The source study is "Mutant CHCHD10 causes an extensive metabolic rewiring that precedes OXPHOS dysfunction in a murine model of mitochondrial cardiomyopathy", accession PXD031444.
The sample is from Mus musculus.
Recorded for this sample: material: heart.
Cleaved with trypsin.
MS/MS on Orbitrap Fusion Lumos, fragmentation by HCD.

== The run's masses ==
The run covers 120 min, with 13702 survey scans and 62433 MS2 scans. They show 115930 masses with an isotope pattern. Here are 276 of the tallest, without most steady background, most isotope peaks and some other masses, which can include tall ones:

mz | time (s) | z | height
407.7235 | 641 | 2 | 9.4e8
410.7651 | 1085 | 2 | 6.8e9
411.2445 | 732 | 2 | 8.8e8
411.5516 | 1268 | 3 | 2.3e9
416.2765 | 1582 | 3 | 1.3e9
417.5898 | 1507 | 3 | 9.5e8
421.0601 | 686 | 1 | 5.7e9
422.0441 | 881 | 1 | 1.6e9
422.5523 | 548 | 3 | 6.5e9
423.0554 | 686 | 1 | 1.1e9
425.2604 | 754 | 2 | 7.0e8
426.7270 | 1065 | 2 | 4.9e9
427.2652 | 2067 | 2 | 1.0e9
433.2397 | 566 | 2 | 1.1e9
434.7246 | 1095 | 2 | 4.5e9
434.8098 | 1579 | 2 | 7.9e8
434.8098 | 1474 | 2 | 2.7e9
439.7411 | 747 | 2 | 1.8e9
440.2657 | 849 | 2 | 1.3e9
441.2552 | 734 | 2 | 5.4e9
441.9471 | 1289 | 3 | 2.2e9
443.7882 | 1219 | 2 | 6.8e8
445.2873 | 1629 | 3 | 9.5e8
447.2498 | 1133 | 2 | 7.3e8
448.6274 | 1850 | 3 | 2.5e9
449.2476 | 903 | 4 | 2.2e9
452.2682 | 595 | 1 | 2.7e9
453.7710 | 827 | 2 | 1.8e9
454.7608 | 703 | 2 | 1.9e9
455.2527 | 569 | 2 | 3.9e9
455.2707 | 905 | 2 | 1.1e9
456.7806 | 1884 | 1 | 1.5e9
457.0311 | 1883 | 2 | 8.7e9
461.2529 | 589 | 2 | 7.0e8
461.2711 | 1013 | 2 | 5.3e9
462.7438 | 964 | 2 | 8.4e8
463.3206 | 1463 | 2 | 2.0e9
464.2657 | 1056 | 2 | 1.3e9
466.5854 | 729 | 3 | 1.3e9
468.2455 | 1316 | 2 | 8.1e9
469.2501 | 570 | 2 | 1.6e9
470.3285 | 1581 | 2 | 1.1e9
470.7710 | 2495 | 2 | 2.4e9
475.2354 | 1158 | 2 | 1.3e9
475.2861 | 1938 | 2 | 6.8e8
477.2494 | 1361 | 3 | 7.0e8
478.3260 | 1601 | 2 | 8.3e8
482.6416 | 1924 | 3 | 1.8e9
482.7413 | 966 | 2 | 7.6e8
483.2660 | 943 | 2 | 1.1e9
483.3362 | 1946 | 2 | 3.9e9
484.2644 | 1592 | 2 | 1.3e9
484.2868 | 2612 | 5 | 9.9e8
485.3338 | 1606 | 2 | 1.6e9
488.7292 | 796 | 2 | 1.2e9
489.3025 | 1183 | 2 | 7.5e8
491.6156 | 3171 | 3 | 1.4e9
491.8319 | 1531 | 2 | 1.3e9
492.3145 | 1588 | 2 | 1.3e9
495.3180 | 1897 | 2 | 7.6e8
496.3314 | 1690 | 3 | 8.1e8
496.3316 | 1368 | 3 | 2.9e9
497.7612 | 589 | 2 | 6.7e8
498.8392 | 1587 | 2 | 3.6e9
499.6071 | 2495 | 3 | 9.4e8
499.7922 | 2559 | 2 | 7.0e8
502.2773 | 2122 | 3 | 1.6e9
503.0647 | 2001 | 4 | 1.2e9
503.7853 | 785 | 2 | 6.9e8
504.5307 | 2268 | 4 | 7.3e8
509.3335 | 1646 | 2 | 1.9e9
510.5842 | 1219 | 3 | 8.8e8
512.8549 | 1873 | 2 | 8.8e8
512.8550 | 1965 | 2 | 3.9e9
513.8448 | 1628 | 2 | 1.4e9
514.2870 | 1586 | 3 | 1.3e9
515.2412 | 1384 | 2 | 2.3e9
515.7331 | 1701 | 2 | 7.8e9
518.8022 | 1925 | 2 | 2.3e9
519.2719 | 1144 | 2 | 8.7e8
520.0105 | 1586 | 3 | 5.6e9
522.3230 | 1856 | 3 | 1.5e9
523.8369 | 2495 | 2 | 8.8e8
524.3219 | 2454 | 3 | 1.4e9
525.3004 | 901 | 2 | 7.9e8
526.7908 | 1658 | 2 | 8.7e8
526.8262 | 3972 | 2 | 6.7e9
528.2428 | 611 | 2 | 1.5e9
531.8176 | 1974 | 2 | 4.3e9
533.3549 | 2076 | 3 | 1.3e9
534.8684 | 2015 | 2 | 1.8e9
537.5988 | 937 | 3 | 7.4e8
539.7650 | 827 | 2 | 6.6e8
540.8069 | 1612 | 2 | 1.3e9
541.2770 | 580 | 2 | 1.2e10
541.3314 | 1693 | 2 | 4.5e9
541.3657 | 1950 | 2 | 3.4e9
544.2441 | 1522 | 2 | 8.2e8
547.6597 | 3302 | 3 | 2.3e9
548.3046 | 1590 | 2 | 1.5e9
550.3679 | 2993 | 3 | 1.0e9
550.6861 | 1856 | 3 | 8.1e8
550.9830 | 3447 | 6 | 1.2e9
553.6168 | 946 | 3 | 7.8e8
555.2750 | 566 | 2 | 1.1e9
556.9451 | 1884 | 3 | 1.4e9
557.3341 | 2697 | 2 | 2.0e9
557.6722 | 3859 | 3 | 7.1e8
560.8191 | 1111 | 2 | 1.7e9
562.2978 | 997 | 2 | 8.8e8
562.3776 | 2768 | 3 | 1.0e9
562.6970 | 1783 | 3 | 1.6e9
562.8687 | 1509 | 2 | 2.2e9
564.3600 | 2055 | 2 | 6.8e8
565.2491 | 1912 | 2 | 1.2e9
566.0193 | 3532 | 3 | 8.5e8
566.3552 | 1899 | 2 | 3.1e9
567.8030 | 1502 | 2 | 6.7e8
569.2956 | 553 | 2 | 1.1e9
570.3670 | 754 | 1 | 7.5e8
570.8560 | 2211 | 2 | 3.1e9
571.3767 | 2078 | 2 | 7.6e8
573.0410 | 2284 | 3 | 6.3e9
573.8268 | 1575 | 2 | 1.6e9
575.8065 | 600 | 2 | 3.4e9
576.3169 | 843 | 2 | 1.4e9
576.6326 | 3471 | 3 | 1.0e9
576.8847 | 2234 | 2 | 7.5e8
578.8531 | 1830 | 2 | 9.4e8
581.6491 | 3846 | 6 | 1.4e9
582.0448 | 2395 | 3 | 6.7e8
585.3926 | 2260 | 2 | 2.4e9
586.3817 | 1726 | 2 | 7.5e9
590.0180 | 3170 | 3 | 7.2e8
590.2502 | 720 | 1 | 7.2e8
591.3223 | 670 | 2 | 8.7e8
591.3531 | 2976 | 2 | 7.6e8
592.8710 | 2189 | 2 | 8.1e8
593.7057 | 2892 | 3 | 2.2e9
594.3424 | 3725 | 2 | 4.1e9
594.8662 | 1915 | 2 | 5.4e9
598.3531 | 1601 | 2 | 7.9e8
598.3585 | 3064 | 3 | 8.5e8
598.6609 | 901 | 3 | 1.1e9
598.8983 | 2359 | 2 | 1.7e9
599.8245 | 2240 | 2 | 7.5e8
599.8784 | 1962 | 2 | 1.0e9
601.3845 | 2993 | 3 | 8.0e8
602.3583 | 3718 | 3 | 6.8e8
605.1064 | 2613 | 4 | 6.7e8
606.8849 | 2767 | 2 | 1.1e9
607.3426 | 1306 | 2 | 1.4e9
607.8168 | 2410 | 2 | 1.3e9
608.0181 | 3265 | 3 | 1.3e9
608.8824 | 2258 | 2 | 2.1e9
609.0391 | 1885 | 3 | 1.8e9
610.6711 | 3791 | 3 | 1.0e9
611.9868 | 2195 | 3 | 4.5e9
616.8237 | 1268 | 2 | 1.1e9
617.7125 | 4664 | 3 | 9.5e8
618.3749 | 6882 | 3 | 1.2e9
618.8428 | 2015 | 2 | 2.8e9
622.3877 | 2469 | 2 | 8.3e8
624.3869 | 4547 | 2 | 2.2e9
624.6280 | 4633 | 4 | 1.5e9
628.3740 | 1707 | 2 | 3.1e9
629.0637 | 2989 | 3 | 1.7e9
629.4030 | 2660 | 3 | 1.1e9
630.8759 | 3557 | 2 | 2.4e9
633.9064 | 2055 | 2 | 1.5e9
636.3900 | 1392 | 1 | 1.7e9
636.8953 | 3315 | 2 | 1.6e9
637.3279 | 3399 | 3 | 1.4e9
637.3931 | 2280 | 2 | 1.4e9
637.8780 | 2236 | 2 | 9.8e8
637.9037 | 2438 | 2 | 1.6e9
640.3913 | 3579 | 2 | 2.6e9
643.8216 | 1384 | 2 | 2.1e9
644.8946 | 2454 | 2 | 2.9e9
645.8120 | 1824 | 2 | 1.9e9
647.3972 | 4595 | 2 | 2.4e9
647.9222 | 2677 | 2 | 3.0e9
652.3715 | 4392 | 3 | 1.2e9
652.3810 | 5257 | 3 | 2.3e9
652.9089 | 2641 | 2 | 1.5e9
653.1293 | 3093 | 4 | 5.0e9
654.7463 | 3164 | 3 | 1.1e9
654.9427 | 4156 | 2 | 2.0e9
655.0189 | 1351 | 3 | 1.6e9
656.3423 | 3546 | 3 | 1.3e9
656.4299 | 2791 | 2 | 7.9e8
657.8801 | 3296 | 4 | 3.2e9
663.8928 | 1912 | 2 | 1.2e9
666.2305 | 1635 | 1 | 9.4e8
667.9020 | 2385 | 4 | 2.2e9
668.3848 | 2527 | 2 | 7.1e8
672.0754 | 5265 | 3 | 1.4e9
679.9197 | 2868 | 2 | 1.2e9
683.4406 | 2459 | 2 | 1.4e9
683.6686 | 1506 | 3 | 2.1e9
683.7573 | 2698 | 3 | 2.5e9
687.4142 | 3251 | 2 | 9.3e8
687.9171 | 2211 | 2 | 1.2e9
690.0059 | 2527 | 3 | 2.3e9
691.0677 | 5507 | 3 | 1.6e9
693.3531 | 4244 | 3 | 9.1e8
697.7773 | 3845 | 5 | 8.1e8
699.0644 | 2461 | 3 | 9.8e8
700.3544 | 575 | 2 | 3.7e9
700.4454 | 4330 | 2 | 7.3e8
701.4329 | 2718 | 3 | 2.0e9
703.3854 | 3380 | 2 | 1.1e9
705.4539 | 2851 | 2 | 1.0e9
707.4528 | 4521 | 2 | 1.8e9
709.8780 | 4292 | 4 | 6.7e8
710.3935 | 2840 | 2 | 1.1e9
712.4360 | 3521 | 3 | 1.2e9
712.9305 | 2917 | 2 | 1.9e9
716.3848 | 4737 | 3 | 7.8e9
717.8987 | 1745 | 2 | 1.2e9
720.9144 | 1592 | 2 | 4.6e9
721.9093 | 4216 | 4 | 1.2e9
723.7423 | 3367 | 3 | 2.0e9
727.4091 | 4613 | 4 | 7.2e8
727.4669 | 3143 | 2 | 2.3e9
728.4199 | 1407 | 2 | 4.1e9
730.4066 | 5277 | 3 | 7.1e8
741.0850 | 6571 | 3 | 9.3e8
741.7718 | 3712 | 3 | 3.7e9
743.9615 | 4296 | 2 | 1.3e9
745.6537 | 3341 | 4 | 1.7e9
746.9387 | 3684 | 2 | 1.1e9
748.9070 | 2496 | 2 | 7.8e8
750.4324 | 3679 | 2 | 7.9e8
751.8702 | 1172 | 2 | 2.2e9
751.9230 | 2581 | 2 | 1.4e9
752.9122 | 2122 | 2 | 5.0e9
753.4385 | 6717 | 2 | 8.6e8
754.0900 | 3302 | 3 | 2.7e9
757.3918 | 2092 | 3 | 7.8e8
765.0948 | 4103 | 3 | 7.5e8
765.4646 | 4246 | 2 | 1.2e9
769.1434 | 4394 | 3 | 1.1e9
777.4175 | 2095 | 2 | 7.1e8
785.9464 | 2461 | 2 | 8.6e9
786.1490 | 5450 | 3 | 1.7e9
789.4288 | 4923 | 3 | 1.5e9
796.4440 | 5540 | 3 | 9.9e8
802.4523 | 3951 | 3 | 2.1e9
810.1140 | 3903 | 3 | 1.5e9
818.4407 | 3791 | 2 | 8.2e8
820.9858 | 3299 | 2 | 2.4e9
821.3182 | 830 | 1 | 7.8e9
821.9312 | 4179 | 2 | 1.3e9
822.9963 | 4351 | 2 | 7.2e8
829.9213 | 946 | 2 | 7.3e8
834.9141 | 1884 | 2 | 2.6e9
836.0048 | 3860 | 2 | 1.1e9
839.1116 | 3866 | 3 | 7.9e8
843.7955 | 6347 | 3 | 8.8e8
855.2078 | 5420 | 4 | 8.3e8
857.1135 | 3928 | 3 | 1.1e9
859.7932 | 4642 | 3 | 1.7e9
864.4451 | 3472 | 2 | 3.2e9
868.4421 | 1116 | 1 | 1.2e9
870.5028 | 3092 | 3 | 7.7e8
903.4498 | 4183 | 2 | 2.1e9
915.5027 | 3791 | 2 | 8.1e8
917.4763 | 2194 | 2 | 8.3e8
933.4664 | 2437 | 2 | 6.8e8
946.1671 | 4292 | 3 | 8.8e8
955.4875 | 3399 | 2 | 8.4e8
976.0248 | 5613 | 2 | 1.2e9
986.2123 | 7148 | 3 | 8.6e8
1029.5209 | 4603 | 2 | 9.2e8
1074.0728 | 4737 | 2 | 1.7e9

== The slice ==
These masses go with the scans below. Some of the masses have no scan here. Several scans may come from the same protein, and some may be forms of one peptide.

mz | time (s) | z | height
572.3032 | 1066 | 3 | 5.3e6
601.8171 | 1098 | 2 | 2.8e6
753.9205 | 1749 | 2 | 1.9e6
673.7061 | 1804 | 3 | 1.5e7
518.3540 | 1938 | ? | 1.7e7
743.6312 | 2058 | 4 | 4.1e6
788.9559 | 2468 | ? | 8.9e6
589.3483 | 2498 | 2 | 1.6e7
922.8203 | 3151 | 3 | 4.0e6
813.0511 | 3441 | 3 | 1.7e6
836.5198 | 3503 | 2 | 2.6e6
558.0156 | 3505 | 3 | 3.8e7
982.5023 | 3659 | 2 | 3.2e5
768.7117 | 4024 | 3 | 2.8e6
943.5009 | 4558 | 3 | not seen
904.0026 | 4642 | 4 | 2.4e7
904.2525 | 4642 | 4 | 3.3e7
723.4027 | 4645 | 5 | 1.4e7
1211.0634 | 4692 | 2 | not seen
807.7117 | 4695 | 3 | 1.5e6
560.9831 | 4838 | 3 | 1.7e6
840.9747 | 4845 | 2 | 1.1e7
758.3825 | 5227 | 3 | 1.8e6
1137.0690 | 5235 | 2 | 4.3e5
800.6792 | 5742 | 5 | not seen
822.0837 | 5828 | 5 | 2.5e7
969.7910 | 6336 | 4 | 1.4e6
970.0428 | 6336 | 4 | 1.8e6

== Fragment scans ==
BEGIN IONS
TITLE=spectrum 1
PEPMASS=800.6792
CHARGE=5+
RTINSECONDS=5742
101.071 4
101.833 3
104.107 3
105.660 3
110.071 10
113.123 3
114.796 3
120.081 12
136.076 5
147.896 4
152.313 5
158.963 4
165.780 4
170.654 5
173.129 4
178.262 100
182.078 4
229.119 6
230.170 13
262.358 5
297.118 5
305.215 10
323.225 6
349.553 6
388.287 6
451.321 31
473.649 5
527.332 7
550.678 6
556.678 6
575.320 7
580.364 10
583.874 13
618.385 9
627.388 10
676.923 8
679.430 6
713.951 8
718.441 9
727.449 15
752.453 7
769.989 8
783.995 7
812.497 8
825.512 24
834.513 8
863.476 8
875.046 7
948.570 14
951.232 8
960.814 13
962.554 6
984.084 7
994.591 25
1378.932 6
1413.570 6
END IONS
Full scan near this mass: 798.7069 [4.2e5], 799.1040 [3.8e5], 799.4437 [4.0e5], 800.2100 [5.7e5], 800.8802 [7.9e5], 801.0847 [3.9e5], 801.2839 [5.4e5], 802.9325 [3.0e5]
Putative peptide: [TMTpro]-AGK[TMTpro]STISVTLTVEAVEHQIK[TMTpro]PAFVEK[TMTpro]
Conf.: 0.99
Close rivals: none found
Source protein: Titin (Ttn, A2ASS6)
Assigned peaks:
y1	451.32
y6	994.59
b11-H2O^2+	825.51
b9^2+	727.45
b13^2+	948.57
b6^2+	583.87
imm(F)	120.08
b7^2+	627.39
y2	580.36
intact tag	305.22
imm(H)	110.07
b7-H2O^2+	618.39
b9-H2O^2+	718.44
b11^2+	834.51
y7^2+	713.95
b8^2+	676.92
b10^2+	784.00
b12-H2O^2+	875.05
b5^2+	527.33
b14^2+	984.08
y9^3+	556.68
internal-VE	229.12
y3	679.43
imm(Q)	101.07

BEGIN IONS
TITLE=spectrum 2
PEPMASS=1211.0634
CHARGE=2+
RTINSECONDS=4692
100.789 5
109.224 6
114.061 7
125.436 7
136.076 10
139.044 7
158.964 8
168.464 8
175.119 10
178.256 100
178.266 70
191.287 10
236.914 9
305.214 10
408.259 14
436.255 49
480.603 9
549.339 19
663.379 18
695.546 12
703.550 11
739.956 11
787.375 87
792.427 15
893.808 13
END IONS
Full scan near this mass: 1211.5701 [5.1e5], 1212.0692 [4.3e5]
Putative peptide: [TMTpro]-MINEFGYC[Carbamidomethyl]SLDYGAAYSR
Conf.: 0.90
Close rivals: none found
Source protein: Titin (Ttn, A2ASS6)
Assigned peaks:
y7	787.38
b1	436.26
b2	549.34
b3	663.38
b4	792.43
a1	408.26
intact tag	305.21
imm(Y)	136.08
y1	175.12

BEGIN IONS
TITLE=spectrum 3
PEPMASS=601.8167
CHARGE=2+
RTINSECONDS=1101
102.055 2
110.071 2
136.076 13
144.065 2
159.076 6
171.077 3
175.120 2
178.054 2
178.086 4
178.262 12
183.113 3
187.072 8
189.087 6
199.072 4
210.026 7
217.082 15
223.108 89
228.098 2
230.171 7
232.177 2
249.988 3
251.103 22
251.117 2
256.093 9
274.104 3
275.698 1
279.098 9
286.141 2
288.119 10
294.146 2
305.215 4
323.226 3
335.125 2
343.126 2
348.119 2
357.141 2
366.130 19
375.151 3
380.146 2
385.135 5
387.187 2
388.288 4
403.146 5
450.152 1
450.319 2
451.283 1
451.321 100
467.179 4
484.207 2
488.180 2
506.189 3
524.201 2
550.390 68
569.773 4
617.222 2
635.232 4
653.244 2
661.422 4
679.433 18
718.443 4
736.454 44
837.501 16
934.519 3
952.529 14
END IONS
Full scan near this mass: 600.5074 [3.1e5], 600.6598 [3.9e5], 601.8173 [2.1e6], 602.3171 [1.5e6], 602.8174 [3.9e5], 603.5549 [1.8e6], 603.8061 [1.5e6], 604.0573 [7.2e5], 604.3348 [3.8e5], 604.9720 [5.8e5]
Putative peptide: SYDTGEVK[TMTpro]
Conf.: 0.99
Close rivals: none found
Source protein: Titin (Ttn, A2ASS6)
Assigned peaks:
y1	451.32
a2	223.11
y2	550.39
y4	736.45
b2	251.10
b3	366.13
y3	679.43
y5	837.50
internal-DT	217.08
y6	952.53
imm(Y)	136.08
internal-TGE	288.12
internal-YD	279.10
internal-DTG-H2O	256.09
internal-GE	187.07
internal-DT-CO	189.09
internal-TG	159.08
internal-DTGE	403.15
y3-H2O	661.42
b6-H2O	635.23
y4-H2O	718.44
b4	467.18
internal-DT-H2O	199.07
intact tag	305.22
internal-DTG	274.10
y6-H2O	934.52
b5-H2O	506.19
b6	653.24
internal-GEV	286.14
internal-TGEV	387.19
imm(E)	102.06
b5	524.20
b3-H2O	348.12
internal-YDT	380.15

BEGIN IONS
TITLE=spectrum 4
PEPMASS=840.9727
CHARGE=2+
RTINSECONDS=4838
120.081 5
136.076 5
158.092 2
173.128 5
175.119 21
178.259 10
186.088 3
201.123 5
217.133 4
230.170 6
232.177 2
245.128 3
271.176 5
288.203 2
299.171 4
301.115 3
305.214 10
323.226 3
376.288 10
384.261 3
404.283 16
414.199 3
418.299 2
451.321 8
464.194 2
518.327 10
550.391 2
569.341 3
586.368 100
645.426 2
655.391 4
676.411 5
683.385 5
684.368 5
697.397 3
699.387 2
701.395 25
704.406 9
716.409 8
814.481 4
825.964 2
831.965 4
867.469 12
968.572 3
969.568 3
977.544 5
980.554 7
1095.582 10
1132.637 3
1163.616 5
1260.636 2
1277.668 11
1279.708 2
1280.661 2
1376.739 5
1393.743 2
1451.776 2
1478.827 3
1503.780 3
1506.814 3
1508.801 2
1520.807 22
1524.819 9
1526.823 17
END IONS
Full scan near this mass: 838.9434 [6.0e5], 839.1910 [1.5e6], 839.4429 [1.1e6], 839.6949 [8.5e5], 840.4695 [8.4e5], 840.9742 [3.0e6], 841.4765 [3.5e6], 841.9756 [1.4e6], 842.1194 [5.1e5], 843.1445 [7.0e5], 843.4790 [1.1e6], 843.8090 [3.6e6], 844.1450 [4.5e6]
Putative peptide: [TMTpro]-VNWYLN[Deamidated]GQLIR
Conf.: 0.99
Close rivals: none found
Source protein: Titin (Ttn, A2ASS6)
Assigned peaks:
y5	586.37
y6	701.40
y1	175.12
b1	404.28
b4	867.47
y10	1277.67
b2	518.33
b6	1095.58
a1	376.29
intact tag	305.21
b3	704.41
b5	980.55
y9	1163.62
y8	977.54
imm(Y)	136.08
y2-NH3	271.18
y6-NH3	684.37
a3	676.41
y7	814.48
parent-H2O^2+	831.97
internal-GQL	299.17
y3-NH3	384.26
internal-LN[Deamidated]GQ	414.20
internal-GQ	186.09
internal-N[Deamidated]GQ	301.12
y5-NH3	569.34
y1-NH3	158.09
y2	288.20
y10-NH3	1260.64
internal-NWY	464.19
b8	1280.66
b9	1393.74

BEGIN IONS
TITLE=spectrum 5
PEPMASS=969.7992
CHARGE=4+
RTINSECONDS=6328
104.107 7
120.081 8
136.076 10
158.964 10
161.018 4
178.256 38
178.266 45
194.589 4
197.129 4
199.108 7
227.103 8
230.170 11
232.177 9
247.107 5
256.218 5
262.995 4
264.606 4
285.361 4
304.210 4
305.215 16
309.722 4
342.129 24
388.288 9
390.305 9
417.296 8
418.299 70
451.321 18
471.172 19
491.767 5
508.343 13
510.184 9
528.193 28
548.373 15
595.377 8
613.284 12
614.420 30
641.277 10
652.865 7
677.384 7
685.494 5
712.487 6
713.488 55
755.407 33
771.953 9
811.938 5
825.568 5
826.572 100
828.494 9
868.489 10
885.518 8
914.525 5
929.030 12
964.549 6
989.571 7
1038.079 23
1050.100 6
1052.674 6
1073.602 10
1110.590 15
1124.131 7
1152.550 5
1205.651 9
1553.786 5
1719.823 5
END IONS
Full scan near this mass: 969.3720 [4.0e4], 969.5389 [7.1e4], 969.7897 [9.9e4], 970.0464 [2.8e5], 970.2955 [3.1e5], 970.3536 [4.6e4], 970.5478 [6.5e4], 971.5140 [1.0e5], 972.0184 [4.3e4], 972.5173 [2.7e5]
Putative peptide: [TMTpro]-IPVVLPEDEGIYTAFASNIK[TMTpro]GNAIC[Carbamidomethyl]SGK[TMTpro]
Conf.: 0.90
Close rivals: none found
Source protein: Titin (Ttn, A2ASS6)
Assigned peaks:
b5	826.57
b1	418.30
b4	713.49
y4	755.41
b3	614.42
internal-PEDEG	528.19
internal-PED	342.13
y14^2+	1038.08
internal-PEDE	471.17
y1	451.32
intact tag	305.22
y8	1110.59
y2	508.34
y12^2+	929.03
y15^2+	1073.60
internal-PEDEGI	641.28
y5	868.49
imm(Y)	136.08
a1	390.31
y17^2+	1205.65
y10^2+	828.49
y9^2+	771.95
y3	595.38
y11^2+	885.52
imm(F)	120.08
internal-PE	227.10
y16^2+	1124.13
internal-PE-CO	199.11
y13^2+	964.55
b7	1052.67
a4	685.49
internal-PV	197.13

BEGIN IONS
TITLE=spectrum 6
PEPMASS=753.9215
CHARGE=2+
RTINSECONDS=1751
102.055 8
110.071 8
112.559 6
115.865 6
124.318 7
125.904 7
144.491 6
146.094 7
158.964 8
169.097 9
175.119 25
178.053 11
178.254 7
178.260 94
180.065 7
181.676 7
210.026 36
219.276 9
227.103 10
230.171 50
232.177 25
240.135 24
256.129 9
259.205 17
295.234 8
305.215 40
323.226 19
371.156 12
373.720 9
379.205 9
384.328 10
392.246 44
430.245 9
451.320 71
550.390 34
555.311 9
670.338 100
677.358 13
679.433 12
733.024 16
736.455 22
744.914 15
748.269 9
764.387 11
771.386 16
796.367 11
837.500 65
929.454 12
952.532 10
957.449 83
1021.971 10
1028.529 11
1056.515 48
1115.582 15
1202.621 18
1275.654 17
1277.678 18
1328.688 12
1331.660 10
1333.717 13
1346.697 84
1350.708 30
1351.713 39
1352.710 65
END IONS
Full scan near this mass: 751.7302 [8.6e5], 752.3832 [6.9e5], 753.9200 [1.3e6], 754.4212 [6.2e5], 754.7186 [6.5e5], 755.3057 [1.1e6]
Relative to scan 3, the neutral mass is about 304.21 Da heavier. Recurring here: that scan's y1, y2, y3, y4, y5 and y6. Moved by the same mass: scan 3's b2 to 555.31, b3 to 670.34, b4 to 771.39, b6 to 957.45.
Putative peptide: [TMTpro]-SYDTGEVK[TMTpro]
Conf.: 0.99
Close rivals: none found
Source protein: Titin (Ttn, A2ASS6)
Assigned peaks:
b3	670.34
b6	957.45
y1	451.32
y5	837.50
b7	1056.52
b1	392.25
intact tag	305.22
y2	550.39
y4	736.46
b4	771.39
parent-H2O^2+	744.91
y7	1115.58
a6	929.45
y3	679.43
a7	1028.53
y6	952.53
b2	555.31
imm(E)	102.06

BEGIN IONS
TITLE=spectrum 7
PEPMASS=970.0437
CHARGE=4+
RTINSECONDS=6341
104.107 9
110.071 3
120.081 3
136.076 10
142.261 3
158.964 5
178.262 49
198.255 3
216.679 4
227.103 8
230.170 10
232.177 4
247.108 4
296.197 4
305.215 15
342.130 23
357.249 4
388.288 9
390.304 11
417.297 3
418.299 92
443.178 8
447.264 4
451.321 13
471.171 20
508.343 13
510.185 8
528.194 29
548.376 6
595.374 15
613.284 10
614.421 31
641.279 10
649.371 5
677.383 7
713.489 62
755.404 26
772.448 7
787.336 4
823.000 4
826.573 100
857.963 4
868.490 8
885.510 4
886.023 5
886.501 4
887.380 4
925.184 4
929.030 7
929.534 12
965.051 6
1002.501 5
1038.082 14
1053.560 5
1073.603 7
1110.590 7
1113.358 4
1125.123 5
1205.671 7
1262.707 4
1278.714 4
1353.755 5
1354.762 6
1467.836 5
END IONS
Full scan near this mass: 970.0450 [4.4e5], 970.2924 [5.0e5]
Putative peptide: [TMTpro]-IPVVLPEDEGIYTAFASNIK[TMTpro]GNAIC[Carbamidomethyl]SGK[TMTpro] picked at isotope +1
Conf.: 0.99
Close rivals: none found
Source protein: Titin (Ttn, A2ASS6)
Assigned peaks:
b5	826.57
b1	418.30
b4	713.49
b3	614.42
internal-PEDEG	528.19
y4	755.40
internal-PED	342.13
internal-PEDE	471.17
intact tag	305.22
y3	595.37
y14^2+	1038.08
y2	508.34
y1	451.32
y12^2+ M+1	929.53
a1	390.30
internal-PEDEGI	641.28
imm(Y)	136.08
internal-PE	227.10
y5	868.49
y8	1110.59
y12^2+	929.03
y15^2+	1073.60
b10 M+1	1354.76
b10	1353.76
y7	1053.56
internal-PVV	296.20
y11^2+	885.51
imm(F)	120.08

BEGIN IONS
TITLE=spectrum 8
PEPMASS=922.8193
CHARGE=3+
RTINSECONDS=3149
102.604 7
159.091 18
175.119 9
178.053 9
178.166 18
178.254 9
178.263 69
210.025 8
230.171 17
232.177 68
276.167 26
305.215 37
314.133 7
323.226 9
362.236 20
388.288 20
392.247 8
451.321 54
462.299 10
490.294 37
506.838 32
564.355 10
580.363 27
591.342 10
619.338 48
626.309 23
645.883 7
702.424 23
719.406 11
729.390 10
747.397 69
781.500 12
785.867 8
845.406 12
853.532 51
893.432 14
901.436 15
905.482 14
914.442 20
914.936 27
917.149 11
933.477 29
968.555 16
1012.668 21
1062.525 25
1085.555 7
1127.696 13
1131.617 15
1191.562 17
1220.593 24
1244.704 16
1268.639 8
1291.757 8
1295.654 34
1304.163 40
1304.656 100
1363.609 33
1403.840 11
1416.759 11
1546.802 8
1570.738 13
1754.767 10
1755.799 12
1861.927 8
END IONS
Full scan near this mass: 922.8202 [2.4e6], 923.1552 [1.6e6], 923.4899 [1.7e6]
Putative peptide: [TMTpro]-GQEQWEEGDLYDK[TMTpro]EK[TMTpro]
Conf.: 0.99
Close rivals: none found
Source protein: Titin (Ttn, A2ASS6)
Assigned peaks:
b4	747.40
y1	451.32
b3	619.34
b2	490.29
intact tag	305.22
b9	1363.61
y3^2+	506.84
b5	933.48
y2	580.36
b6	1062.53
y6^2+	702.42
y3	1012.67
b1	362.24
imm(W)	159.09
b7	1191.56
a5	905.48
y4	1127.70
parent-NH3^3+	917.15
y6	1403.84
a4	719.41
y4^2+	564.36
a2	462.30
a3	591.34
b4-H2O	729.39
y5^2+	645.88

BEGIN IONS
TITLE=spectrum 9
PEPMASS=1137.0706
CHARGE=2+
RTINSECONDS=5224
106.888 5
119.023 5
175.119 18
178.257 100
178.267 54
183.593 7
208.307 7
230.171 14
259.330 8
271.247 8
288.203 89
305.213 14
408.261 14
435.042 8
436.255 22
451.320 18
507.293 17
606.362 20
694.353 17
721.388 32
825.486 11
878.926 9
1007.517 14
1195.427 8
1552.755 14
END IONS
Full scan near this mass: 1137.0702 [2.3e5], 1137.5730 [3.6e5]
Putative peptide: [TMTpro]-MAVDISESEAIESGFDIR
Conf.: 0.90
Close rivals: none found
Source protein: Titin (Ttn, A2ASS6)
Assigned peaks:
y2	288.20
b4	721.39
b1	436.26
b3	606.36
y1	175.12
b2	507.29
y6	694.35
y9	1007.52
y14	1552.76
a1	408.26
intact tag	305.21

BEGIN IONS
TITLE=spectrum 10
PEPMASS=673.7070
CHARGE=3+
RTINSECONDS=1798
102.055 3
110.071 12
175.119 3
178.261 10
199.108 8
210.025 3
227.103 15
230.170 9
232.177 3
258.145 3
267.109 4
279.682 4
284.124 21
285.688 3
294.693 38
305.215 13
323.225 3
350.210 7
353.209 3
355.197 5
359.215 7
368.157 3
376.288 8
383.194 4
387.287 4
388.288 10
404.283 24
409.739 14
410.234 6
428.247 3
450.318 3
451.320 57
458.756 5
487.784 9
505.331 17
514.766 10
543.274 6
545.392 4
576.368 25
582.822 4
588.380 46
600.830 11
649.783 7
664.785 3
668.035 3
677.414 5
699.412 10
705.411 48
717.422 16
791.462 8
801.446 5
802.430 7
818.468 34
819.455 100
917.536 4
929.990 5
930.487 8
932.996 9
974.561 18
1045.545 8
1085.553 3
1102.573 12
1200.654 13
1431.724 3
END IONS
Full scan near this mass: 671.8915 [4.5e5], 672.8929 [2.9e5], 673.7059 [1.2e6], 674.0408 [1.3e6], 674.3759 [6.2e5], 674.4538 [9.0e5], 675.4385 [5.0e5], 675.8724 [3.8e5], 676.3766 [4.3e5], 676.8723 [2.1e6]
Putative peptide: [TMTpro]-VTAENPEGVTEHK[TMTpro]
Conf.: 0.99
Close rivals: none found
Source protein: Titin (Ttn, A2ASS6)
Assigned peaks:
b5	819.46
y1	451.32
b4	705.41
y2	588.38
y2^2+	294.69
y4	818.47
b3	576.37
b1	404.28
internal-PEG	284.12
y6	974.56
b2	505.33
y3	717.42
internal-PE	227.10
y4^2+	409.74
intact tag	305.22
y8	1200.65
imm(H)	110.07
b8	1102.57
y8^2+	600.83
y3-H2O	699.41
y6^2+	487.78
a5	791.46
internal-PE-CO	199.11
a1	376.29
b7	1045.55
b5-NH3	802.43
y3^2+	359.22
y3-H2O^2+	350.21
b5-H2O	801.45
a4	677.41
y5	917.54
internal-EH	267.11
internal-PEGV	383.19
b8-NH3	1085.55
internal-GVT	258.15
internal-TEH	368.16
parent-NH3^3+	668.04
imm(E)	102.06
b11	1431.72

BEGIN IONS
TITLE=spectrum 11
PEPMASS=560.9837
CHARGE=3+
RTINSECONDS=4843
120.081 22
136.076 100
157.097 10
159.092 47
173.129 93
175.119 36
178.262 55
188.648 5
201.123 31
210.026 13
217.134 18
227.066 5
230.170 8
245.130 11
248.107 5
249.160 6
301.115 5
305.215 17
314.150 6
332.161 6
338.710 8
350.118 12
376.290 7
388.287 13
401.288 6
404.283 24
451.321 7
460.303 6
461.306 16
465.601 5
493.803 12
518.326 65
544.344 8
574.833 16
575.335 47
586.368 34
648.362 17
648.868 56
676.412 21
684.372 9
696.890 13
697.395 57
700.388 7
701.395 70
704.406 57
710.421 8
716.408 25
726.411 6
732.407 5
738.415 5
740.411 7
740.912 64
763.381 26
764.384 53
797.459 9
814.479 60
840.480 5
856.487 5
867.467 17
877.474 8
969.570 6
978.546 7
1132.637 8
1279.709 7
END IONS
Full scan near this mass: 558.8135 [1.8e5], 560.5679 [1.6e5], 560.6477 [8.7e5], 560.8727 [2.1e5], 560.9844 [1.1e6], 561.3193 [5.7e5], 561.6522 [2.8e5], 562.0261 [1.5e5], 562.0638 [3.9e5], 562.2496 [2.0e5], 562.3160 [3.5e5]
Same neutral mass as scan 4, at another charge and at about the same time. Recurring here: scan 4's b1, b2, b3, b4, y1, y5, y6 and y7.
Putative peptide: [TMTpro]-VNWYLN[Deamidated]GQLIR
Conf.: 0.98
Close rivals: none found
Source protein: Titin (Ttn, A2ASS6)
Assigned peaks:
imm(Y)	136.08
y6	701.40
b2	518.33
y7	814.48
b3	704.41
imm(W)	159.09
y1	175.12
y5	586.37
b1	404.28
a3	676.41
intact tag	305.22
b4	867.47
y7-NH3	797.46
y6-NH3	684.37
a1	376.29
y3	401.29
internal-N[Deamidated]GQ	301.12

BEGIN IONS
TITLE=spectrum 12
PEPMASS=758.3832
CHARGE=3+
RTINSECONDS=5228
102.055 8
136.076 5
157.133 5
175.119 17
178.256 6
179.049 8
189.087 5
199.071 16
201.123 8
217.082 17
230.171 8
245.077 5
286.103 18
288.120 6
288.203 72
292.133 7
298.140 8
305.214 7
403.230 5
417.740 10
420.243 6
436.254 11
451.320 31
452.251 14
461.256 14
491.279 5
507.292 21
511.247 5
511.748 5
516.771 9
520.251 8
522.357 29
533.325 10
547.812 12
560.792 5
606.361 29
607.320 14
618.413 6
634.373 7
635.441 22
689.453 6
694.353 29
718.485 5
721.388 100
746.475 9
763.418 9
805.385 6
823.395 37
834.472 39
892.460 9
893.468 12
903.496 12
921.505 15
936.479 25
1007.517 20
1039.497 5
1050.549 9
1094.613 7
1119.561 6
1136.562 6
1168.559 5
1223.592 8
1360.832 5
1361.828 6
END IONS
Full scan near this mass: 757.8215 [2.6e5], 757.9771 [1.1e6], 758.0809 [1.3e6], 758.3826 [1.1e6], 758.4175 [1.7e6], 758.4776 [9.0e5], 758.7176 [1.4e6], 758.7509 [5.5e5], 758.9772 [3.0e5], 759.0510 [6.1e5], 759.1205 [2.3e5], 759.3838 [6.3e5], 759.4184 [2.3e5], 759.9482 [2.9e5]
The same neutral mass as scan 9, at another charge and at about the same time. The peaks in common include scan 9's b1, b2, b3, b4, y1, y2, y6 and y9.
Putative peptide: [TMTpro]-MAVDISESEAIESGFDIR
Conf.: 0.99
Close rivals: none found
Source protein: Titin (Ttn, A2ASS6)
Assigned peaks:
b4	721.39
y2	288.20
b5	834.47
y7	823.40
y6	694.35
b3	606.36
y8	936.48
b2	507.29
y9	1007.52
internal-SE	217.08
y1	175.12
internal-SE-H2O	199.07
b6	921.51
y5	607.32
b6-H2O	903.50
b1	436.25
b7	1050.55
internal-IS	201.12
imm(E)	102.06
y11	1223.59
intact tag	305.21
y10	1136.56
internal-SEA	288.12
b8-H2O	1119.56
y7-H2O	805.39
internal-SE-CO	189.09
y3	403.23

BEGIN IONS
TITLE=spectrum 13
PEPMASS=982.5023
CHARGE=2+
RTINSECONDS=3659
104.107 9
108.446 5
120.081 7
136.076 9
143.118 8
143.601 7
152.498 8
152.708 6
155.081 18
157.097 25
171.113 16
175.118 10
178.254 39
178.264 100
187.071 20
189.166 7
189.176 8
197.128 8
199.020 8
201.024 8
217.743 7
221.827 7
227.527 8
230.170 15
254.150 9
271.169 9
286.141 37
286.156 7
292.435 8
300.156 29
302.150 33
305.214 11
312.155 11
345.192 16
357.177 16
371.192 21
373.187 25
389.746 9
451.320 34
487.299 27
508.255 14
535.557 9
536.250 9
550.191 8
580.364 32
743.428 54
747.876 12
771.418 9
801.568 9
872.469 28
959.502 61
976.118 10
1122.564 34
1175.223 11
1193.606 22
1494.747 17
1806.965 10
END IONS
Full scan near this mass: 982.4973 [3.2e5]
Putative peptide: VGEIAPGFAYSEYEK[TMTpro]
Conf.: 0.98
Close rivals: none found
Source protein: Titin (Ttn, A2ASS6)
Assigned peaks:
y5	959.50
y3	743.43
b3	286.14
y6	1122.56
y1	451.32
internal-PGF	302.15
y2	580.36
internal-GEI	300.16
y4	872.47
b2	157.10
internal-APGF	373.19
y7	1193.61
internal-GEIA	371.19
y10	1494.75
y10^2+	747.88
intact tag	305.21
internal-PGFAY	536.25
imm(Y)	136.08
imm(F)	120.08

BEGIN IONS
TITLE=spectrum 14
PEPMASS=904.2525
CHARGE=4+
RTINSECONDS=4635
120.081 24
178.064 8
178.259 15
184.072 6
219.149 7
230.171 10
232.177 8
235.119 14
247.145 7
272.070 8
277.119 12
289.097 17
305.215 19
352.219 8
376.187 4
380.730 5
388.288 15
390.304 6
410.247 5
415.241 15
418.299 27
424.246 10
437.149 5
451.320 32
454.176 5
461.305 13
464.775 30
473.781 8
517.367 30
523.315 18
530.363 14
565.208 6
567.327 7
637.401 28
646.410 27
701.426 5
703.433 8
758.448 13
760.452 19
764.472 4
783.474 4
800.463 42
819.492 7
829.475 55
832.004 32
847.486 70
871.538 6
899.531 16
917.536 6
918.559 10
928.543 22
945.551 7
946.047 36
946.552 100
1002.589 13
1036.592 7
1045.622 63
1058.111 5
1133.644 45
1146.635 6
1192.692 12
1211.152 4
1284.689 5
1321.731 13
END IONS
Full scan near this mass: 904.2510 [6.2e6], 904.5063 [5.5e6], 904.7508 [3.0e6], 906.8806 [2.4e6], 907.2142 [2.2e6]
Putative peptide: [TMTpro]-LVEGGSVVFEC[Carbamidomethyl]QIGGNPK[TMTpro]PHVYWK[TMTpro] picked at isotope +1
Conf.: 0.99
Close rivals: none found
Source protein: Titin (Ttn, A2ASS6)
Assigned peaks:
b7	946.55
b6	847.49
b8	1045.62
b6-H2O	829.48
y6	1133.64
y3	800.46
y11^2+	946.05
y8^2+	832.00
y1	451.32
b2	517.37
y2	637.40
b3	646.41
b1	418.30
imm(F)	120.08
b7-H2O	928.54
b5	760.45
intact tag	305.22
internal-C[Carbamidomethyl]Q	289.10
y4	899.53
internal-PH	235.12
internal-PK[TMTpro]	530.36
y12^2+	1002.59
b10	1321.73
b9	1192.69
internal-FE	277.12
a7	918.56
b4	703.43
y6^2+	567.33
y5	1036.59
a6	819.49
internal-VF	247.15
internal-VF-CO	219.15
y10^2+	917.54
y14^2+	1146.64
internal-FEC[Carbamidomethyl]Q	565.21
a1	390.30
y16^2+	1284.69
internal-FEC[Carbamidomethyl]	437.15
internal-GNPK[TMTpro]	701.43
y13-NH3^2+	1058.11
y15^2+	1211.15
internal-VFE	376.19
internal-PK[TMTpro]PH	764.47
y7^2+	783.47

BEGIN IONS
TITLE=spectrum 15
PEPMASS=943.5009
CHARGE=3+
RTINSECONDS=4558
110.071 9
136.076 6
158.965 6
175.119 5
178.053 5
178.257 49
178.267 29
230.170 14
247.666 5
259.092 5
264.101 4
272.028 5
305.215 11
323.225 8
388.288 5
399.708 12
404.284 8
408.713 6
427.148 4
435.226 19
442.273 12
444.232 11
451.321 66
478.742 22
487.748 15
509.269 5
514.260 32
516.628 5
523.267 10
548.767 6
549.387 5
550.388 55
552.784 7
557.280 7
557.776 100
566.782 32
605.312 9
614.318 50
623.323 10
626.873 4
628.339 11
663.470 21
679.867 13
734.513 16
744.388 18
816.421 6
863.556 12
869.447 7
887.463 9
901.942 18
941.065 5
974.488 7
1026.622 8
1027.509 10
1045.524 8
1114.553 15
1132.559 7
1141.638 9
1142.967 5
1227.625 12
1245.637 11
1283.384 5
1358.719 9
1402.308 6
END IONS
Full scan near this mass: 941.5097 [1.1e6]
Putative peptide: [TMTpro]-HGETSASASLLEEADYEALVK[TMTpro]
Conf.: 0.99
Close rivals: none found
Source protein: Titin (Ttn, A2ASS6)
Assigned peaks:
b9-H2O^2+	557.78
y1	451.32
y2	550.39
b10-H2O^2+	614.32
b8-H2O^2+	514.26
b9^2+	566.78
b7-H2O^2+	478.74
y3	663.47
b6-H2O^2+	435.23
b12^2+	744.39
b15^2+	901.94
y4	734.51
b7^2+	487.75
b9-H2O	1114.55
b11^2+	679.87
y5	863.56
b10-H2O	1227.63
b5-H2O^2+	399.71
b1	442.27
intact tag	305.22
b3	628.34
b6^2+	444.23
b10	1245.64
b10^2+	623.32
b8^2+	523.27
b8-H2O	1027.51
imm(H)	110.07
b11	1358.72
y7	1141.64
b6	887.46
b8	1045.52
y6	1026.62
b6-H2O	869.45
b9	1132.56
b7	974.49
imm(Y)	136.08
b5^2+	408.71
b5	816.42
internal-EE	259.09

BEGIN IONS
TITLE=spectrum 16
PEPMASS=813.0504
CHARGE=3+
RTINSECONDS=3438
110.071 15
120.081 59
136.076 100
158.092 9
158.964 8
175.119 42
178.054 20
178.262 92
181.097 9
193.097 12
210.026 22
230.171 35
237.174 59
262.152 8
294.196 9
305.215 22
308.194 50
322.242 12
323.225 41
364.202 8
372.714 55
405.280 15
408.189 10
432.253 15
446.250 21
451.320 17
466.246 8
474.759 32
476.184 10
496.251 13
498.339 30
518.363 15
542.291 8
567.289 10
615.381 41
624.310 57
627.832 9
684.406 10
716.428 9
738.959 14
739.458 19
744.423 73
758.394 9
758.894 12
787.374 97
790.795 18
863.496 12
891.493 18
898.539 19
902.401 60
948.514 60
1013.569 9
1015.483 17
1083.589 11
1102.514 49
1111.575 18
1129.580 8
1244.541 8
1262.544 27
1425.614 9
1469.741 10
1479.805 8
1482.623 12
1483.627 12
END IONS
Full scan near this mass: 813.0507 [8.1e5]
Putative peptide: [TMTpro]-M[Oxidation]INEFGYC[Carbamidomethyl]SLDYGAAYSR
Conf.: 0.90
Close rivals: none found
Source protein: Titin (Ttn, A2ASS6)
Assigned peaks:
imm(Y)	136.08
y7	787.37
b4-CH4SO	744.42
y8	902.40
b6-CH4SO	948.51
imm(F)	120.08
y6	624.31
y10	1102.51
y1	175.12
b3-CH4SO	615.38
y11	1262.54
intact tag	305.22
b5-CH4SO	891.49
b7-CH4SO	1111.58
y9	1015.48
y4	496.25
y13 M+1	1483.63
y13	1482.62
y5	567.29
y3-NH3	408.19
internal-C[Carbamidomethyl]SLD	476.18
y12	1425.61
y1-NH3	158.09
y11-H2O	1244.54
y2	262.15

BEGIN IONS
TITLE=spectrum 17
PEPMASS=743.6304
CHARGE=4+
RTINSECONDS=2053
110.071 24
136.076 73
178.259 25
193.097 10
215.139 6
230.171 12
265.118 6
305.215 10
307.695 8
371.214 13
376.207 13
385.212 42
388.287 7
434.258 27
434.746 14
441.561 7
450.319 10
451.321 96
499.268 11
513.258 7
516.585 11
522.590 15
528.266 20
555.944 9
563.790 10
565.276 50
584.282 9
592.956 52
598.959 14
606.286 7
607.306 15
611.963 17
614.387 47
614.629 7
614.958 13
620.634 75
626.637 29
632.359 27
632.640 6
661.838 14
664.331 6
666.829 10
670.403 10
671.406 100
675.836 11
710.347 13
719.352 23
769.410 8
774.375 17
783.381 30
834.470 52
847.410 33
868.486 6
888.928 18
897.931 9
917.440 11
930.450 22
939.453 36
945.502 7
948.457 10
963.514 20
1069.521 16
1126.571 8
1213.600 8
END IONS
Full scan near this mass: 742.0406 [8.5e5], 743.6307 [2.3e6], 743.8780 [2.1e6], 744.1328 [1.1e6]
Putative peptide: [TMTpro]-EPTHVEESHSQQTTLEYGYK[TMTpro]
Conf.: 0.99
Close rivals: none found
Source protein: Titin (Ttn, A2ASS6)
Assigned peaks:
y3	671.41
y1	451.32
imm(Y)	136.08
y4	834.47
b12^3+	565.28
y2	614.39
b4^2+	385.21
b14-H2O^2+	939.45
b12^2+	847.41
b11^2+	783.38
b3	632.36
b1	434.26
imm(H)	110.07
b10^2+	719.35
y5	963.51
b13-H2O^2+	888.93
b11-H2O^2+	774.38
b16^2+	1069.52
b8^2+	607.31
b11^3+	522.59
b13^3+	598.96
b5^2+	434.75
b4-H2O^2+	376.21
b10-H2O^2+	710.35
b9^2+	675.84
b6^2+	499.27
b7^2+	563.79
b9-H2O^2+	666.83
intact tag	305.22
b14^2+	948.46
b13^2+	897.93
b4	769.41
y2^2+	307.70
b8	1213.60
b7	1126.57
y5-H2O	945.50
b14^3+	632.64
internal-TL	215.14
b5	868.49

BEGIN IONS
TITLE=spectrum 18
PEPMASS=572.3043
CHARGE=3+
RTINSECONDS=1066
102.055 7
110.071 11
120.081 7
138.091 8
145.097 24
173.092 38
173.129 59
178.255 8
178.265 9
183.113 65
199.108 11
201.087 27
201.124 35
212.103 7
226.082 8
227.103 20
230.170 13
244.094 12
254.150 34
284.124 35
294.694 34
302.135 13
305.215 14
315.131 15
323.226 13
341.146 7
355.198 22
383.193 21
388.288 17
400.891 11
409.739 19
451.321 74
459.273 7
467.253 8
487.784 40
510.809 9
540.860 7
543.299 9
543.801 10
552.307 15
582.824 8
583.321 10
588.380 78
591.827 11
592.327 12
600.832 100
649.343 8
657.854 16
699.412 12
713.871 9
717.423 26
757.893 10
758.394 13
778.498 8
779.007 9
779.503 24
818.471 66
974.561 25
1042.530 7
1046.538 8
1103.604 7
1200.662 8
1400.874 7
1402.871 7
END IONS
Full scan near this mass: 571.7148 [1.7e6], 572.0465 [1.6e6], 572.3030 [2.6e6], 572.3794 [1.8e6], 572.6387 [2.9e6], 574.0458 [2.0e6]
Compared with scan 10, this peptide measures about 304.21 Da lighter. Recurring here: that scan's y2^2+, y3, y4, y4^2+, y6, y6^2+, y8 and y8^2+. Moved by the same mass: scan 10's b2 to 201.12.
Putative peptide: VTAENPEGVTEHK[TMTpro]
Conf.: 0.99
Close rivals: none found
Source protein: Titin (Ttn, A2ASS6)
Assigned peaks:
y8^2+	600.83
y2	588.38
y1	451.32
y4	818.47
b2-H2O	183.11
a2	173.13
y6^2+	487.78
internal-TA	173.09
internal-PEG	284.12
b2	201.12
y2^2+	294.69
b3-H2O	254.15
internal-AE	201.09
y3	717.42
y6	974.56
internal-TA-CO	145.10
b4-H2O	383.19
internal-PE	227.10
y4^2+	409.74
y9^2+	657.85
internal-AEN	315.13
y7^2+	552.31
intact tag	305.22
y11^2+ M+1	758.39
internal-TAE	302.14
internal-EN	244.09
y8-H2O^2+ M+1	592.33
y3-H2O	699.41
imm(H)	110.07
y8-H2O^2+	591.83
internal-PE-CO	199.11
y11^2+	757.89
y7-H2O^2+ M+1	543.80
y7-H2O^2+	543.30
internal-EN-H2O	226.08
y9-NH3^2+	649.34
y8	1200.66
internal-NP	212.10
imm(E)	102.06
y7	1103.60
y5^2+	459.27
internal-ENP	341.15

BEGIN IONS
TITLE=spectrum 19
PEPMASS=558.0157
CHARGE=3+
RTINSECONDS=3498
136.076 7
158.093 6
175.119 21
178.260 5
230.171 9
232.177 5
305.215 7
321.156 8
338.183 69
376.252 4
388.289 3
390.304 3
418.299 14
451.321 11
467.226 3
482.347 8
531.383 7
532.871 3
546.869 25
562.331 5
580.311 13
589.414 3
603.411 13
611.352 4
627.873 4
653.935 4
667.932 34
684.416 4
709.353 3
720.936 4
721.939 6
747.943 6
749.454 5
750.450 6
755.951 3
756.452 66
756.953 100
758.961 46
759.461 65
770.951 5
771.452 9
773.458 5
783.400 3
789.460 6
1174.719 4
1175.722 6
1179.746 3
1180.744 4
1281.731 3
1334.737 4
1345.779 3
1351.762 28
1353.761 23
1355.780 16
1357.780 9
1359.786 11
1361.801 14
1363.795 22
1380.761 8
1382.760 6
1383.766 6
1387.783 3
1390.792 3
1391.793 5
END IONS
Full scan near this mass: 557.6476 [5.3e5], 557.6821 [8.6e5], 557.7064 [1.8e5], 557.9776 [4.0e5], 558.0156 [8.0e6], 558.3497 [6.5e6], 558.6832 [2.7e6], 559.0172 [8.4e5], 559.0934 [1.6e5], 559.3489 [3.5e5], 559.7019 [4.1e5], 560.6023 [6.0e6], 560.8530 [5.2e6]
Putative peptide: [TMTpro]-LIK[TMTpro]EIEYR
Conf.: 0.99
Close rivals: none found
Source protein: Titin (Ttn, A2ASS6)
Assigned peaks:
y2	338.18
b6^2+	667.93
b4^2+	546.87
y1	175.12
b1	418.30
y4	580.31
b5^2+	603.41
y2-NH3	321.16
b3^2+	482.35
b2	531.38
intact tag	305.22
imm(Y)	136.08
y1-NH3	158.09
y6-H2O^2+	562.33
y7^2+	627.87
y5	709.35
a1	390.30
y3	467.23

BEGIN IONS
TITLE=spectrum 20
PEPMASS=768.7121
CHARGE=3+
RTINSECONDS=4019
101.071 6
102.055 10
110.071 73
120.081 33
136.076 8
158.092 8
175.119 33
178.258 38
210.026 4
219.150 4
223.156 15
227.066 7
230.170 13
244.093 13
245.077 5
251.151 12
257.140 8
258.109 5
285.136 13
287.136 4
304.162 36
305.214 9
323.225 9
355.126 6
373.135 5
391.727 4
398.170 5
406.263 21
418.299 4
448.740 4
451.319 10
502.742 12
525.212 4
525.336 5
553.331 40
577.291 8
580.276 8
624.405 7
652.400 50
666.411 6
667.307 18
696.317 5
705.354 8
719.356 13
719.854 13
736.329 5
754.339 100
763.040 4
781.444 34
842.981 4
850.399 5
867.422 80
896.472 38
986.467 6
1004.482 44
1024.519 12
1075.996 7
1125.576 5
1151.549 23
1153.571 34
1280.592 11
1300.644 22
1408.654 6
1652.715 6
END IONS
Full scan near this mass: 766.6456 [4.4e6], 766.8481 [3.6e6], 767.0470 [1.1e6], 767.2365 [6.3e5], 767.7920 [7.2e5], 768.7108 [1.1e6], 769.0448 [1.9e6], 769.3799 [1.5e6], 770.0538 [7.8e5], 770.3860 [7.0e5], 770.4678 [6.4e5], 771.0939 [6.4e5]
Putative peptide: [TMTpro]-TFVEDQEFHISSFEER
Conf.: 0.99
Close rivals: none found
Source protein: Titin (Ttn, A2ASS6)
Assigned peaks:
y6	754.34
y7	867.42
imm(H)	110.07
b3	652.40
y8	1004.48
b2	553.33
b5	896.47
y2	304.16
b7	1153.57
b4	781.44
imm(F)	120.08
y1	175.12
y9	1151.55
b8	1300.64
b1	406.26
y5	667.31
internal-HI-CO	223.16
internal-FH	285.14
internal-DQ	244.09
b9^2+ M+1	719.85
b9^2+	719.36
y8^2+	502.74
internal-HI	251.15
y10	1280.59
imm(E)	102.06
intact tag	305.21
internal-FH-CO	257.14
y4	580.28
y1-NH3	158.09
internal-ED-H2O	227.07
a3	624.41
internal-EDQ-H2O	355.13
y8-H2O	986.47
imm(Q)	101.07
y11	1408.65
y13	1652.72
y6-H2O	736.33
internal-QE	258.11
internal-ED	245.08
a2	525.34
a7	1125.58
internal-EDQ	373.14
y11-NH3^2+	696.32
y7-NH3	850.40
y2-NH3	287.14
parent-NH3^3+	763.04

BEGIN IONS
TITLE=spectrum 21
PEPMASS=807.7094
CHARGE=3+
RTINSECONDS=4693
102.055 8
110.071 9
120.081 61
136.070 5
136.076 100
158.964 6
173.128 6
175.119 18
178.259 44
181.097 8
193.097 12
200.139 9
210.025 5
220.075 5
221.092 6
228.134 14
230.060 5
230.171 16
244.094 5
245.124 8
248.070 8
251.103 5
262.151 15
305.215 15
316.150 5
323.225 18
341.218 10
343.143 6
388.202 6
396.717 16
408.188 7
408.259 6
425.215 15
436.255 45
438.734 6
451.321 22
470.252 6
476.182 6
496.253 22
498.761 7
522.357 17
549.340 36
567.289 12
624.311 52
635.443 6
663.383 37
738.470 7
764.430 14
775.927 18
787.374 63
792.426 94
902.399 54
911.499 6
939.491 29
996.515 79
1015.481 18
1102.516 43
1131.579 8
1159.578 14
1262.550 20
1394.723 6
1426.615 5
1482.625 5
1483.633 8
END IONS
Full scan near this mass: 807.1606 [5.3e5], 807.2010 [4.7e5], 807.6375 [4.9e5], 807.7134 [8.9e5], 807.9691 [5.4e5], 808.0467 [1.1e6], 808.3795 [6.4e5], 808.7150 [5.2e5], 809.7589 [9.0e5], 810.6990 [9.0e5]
The same neutral mass as scan 2, in a different charge state and at about the same time. Shared peaks include that scan's b1, b2, b3, b4, y1 and y7.
Putative peptide: [TMTpro]-MINEFGYC[Carbamidomethyl]SLDYGAAYSR
Conf.: 0.99
Close rivals: none found
Source protein: Titin (Ttn, A2ASS6)
Assigned peaks:
imm(Y)	136.08
b4	792.43
b6	996.52
y7	787.37
imm(F)	120.08
y8	902.40
y6	624.31
b1	436.26
y10	1102.52
b3	663.38
b2	549.34
b5	939.49
y4	496.25
y11	1262.55
y9	1015.48
y1	175.12
y2	262.15
intact tag	305.22
y3	425.22
a4	764.43
b7	1159.58
internal-IN	228.13
y5	567.29
internal-GY-CO	193.10
internal-IN-CO	200.14
imm(E)	102.06
a7	1131.58
internal-C[Carbamidomethyl]S	248.07
y13 M+1	1483.63
y2-NH3	245.12
y3-NH3	408.19
a5	911.50
a1	408.26
internal-GY	221.09
internal-C[Carbamidomethyl]SLD	476.18
internal-YS	251.10
internal-NE	244.09
internal-C[Carbamidomethyl]S-CO	220.08
y13	1482.63
internal-SLD	316.15
internal-C[Carbamidomethyl]S-H2O	230.06

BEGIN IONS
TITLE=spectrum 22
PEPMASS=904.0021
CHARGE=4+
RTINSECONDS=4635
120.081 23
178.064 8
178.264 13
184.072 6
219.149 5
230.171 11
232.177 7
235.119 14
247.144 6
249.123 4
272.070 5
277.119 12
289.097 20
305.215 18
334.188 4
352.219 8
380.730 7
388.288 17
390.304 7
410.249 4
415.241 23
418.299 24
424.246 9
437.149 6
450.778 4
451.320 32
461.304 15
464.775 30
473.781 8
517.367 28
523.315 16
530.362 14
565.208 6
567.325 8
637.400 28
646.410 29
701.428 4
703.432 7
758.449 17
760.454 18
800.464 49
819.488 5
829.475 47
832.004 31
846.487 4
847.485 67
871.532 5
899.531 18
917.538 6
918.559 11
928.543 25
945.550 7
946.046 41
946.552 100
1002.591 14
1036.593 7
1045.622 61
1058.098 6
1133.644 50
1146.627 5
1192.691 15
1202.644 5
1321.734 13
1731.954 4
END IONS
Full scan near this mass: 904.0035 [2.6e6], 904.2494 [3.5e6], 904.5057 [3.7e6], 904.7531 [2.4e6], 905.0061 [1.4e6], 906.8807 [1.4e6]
Putative peptide: [TMTpro]-LVEGGSVVFEC[Carbamidomethyl]QIGGNPK[TMTpro]PHVYWK[TMTpro]
Conf.: 0.99
Close rivals: none found
Source protein: Titin (Ttn, A2ASS6)
Assigned peaks:
b7	946.55
b6	847.49
b8	1045.62
y6	1133.64
y3	800.46
b6-H2O	829.48
y11^2+	946.05
y1	451.32
y8^2+	832.00
b3	646.41
y2	637.40
b2	517.37
b7-H2O	928.54
b1	418.30
imm(F)	120.08
internal-C[Carbamidomethyl]Q	289.10
b5	760.45
intact tag	305.22
y4	899.53
b9	1192.69
internal-PK[TMTpro]	530.36
y12^2+	1002.59
internal-PH	235.12
b10	1321.73
internal-FE	277.12
a7	918.56
y6^2+	567.33
b4	703.43
y5	1036.59
a1	390.30
internal-VF	247.14
y13-NH3^2+	1058.10
y10^2+	917.54
internal-FEC[Carbamidomethyl]	437.15
internal-FEC[Carbamidomethyl]Q	565.21
internal-VF-CO	219.15
a6	819.49
y15-NH3^2+	1202.64
y14^2+	1146.63
internal-PHV	334.19
internal-FE-CO	249.12
internal-GNPK[TMTpro]	701.43

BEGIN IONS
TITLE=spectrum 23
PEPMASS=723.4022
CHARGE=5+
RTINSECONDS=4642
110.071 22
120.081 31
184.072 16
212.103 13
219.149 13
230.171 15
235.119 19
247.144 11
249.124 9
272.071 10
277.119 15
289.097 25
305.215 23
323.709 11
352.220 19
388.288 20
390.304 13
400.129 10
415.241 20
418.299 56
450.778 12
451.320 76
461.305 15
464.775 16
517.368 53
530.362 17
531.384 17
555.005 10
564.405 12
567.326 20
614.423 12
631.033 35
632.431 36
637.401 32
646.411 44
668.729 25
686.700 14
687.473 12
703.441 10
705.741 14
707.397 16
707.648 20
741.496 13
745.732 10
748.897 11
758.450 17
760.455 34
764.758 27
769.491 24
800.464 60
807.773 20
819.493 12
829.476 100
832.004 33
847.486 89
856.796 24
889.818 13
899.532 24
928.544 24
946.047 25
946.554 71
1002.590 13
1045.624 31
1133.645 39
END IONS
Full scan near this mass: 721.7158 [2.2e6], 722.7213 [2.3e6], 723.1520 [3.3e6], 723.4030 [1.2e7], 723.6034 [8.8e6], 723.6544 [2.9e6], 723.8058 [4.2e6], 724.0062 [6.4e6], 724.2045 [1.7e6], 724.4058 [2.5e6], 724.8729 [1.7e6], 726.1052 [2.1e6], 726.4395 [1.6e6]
Same neutral mass as scan 22, in a different charge state and at about the same time. Shared peaks include that scan's y2, y3, y4, y6, y6^2+, y8^2+, y11^2+ and y12^2+.
Putative peptide: [TMTpro]-LVEGGSVVFEC[Carbamidomethyl]QIGGNPK[TMTpro]PHVYWK[TMTpro]
Conf.: 0.99
Close rivals: none found
Source protein: Titin (Ttn, A2ASS6)
Assigned peaks:
b6-H2O	829.48
b6	847.49
y1	451.32
b7	946.55
y3	800.46
b1	418.30
b2	517.37
b3	646.41
y6	1133.65
y11^3+	631.03
b5	760.46
y8^2+	832.00
y2	637.40
imm(F)	120.08
b8	1045.62
y14^3+	764.76
internal-C[Carbamidomethyl]Q	289.10
y12^3+	668.73
y11^2+	946.05
y16^3+	856.80
y4	899.53
b7-H2O	928.54
intact tag	305.22
imm(H)	110.07
y15^3+	807.77
y6^2+	567.33
internal-PH	235.12
internal-PK[TMTpro]	530.36
internal-FE	277.12
internal-VF-CO	219.15
y12^2+	1002.59
y17^3+	889.82
a1	390.30
internal-NP	212.10
a6	819.49
internal-VF	247.14
y8^3+	555.01
internal-FE-CO	249.12

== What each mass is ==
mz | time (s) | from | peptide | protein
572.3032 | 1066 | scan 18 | VTAENPEGVTEHK[TMTpro] | Ttn
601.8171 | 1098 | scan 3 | SYDTGEVK[TMTpro] | Ttn
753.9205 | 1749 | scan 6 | [TMTpro]-SYDTGEVK[TMTpro] | Ttn
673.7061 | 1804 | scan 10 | [TMTpro]-VTAENPEGVTEHK[TMTpro] | Ttn
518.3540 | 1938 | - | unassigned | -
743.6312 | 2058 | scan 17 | [TMTpro]-EPTHVEESHSQQTTLEYGYK[TMTpro] | Ttn
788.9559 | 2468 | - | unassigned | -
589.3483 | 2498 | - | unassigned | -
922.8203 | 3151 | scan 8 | [TMTpro]-GQEQWEEGDLYDK[TMTpro]EK[TMTpro] | Ttn
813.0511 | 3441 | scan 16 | [TMTpro]-M[Oxidation]INEFGYC[Carbamidomethyl]SLDYGAAYSR | Ttn
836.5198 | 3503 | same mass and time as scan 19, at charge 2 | [TMTpro]-LIK[TMTpro]EIEYR | Ttn
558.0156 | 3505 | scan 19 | [TMTpro]-LIK[TMTpro]EIEYR | Ttn
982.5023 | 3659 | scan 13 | VGEIAPGFAYSEYEK[TMTpro] | Ttn
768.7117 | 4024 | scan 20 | [TMTpro]-TFVEDQEFHISSFEER | Ttn
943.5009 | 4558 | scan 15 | [TMTpro]-HGETSASASLLEEADYEALVK[TMTpro] | Ttn
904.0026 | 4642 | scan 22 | [TMTpro]-LVEGGSVVFEC[Carbamidomethyl]QIGGNPK[TMTpro]PHVYWK[TMTpro] | Ttn
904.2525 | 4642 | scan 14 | [TMTpro]-LVEGGSVVFEC[Carbamidomethyl]QIGGNPK[TMTpro]PHVYWK[TMTpro] picked at isotope +1 | Ttn
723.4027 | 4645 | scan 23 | [TMTpro]-LVEGGSVVFEC[Carbamidomethyl]QIGGNPK[TMTpro]PHVYWK[TMTpro] | Ttn
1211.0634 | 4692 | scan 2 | [TMTpro]-MINEFGYC[Carbamidomethyl]SLDYGAAYSR | Ttn
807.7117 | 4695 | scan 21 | [TMTpro]-MINEFGYC[Carbamidomethyl]SLDYGAAYSR | Ttn
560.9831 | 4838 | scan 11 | [TMTpro]-VNWYLN[Deamidated]GQLIR | Ttn
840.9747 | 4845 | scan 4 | [TMTpro]-VNWYLN[Deamidated]GQLIR | Ttn
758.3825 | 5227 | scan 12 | [TMTpro]-MAVDISESEAIESGFDIR | Ttn
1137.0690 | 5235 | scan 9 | [TMTpro]-MAVDISESEAIESGFDIR | Ttn
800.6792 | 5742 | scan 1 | [TMTpro]-AGK[TMTpro]STISVTLTVEAVEHQIK[TMTpro]PAFVEK[TMTpro] | Ttn
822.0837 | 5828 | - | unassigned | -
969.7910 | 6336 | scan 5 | [TMTpro]-IPVVLPEDEGIYTAFASNIK[TMTpro]GNAIC[Carbamidomethyl]SGK[TMTpro] | Ttn
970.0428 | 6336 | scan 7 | [TMTpro]-IPVVLPEDEGIYTAFASNIK[TMTpro]GNAIC[Carbamidomethyl]SGK[TMTpro] picked at isotope +1 | Ttn

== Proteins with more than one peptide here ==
- Scans 1, 2, 3, 4, 5, 6, 7, 8, 9, 10, 11, 12, 13, 14, 15, 16, 17, 18, 19, 20, 21, 22 and 23: 14 peptides of Titin (Ttn, A2ASS6). These scans cover residues 720-739, 1095-1118, 1164-1184, 1204-1218, 1240-1263, 1281-1298, 1353-1380, 1542-1567, 1691-1705, 1759-1776, 1878-1888 and 1910-1930 of its 35213 residues.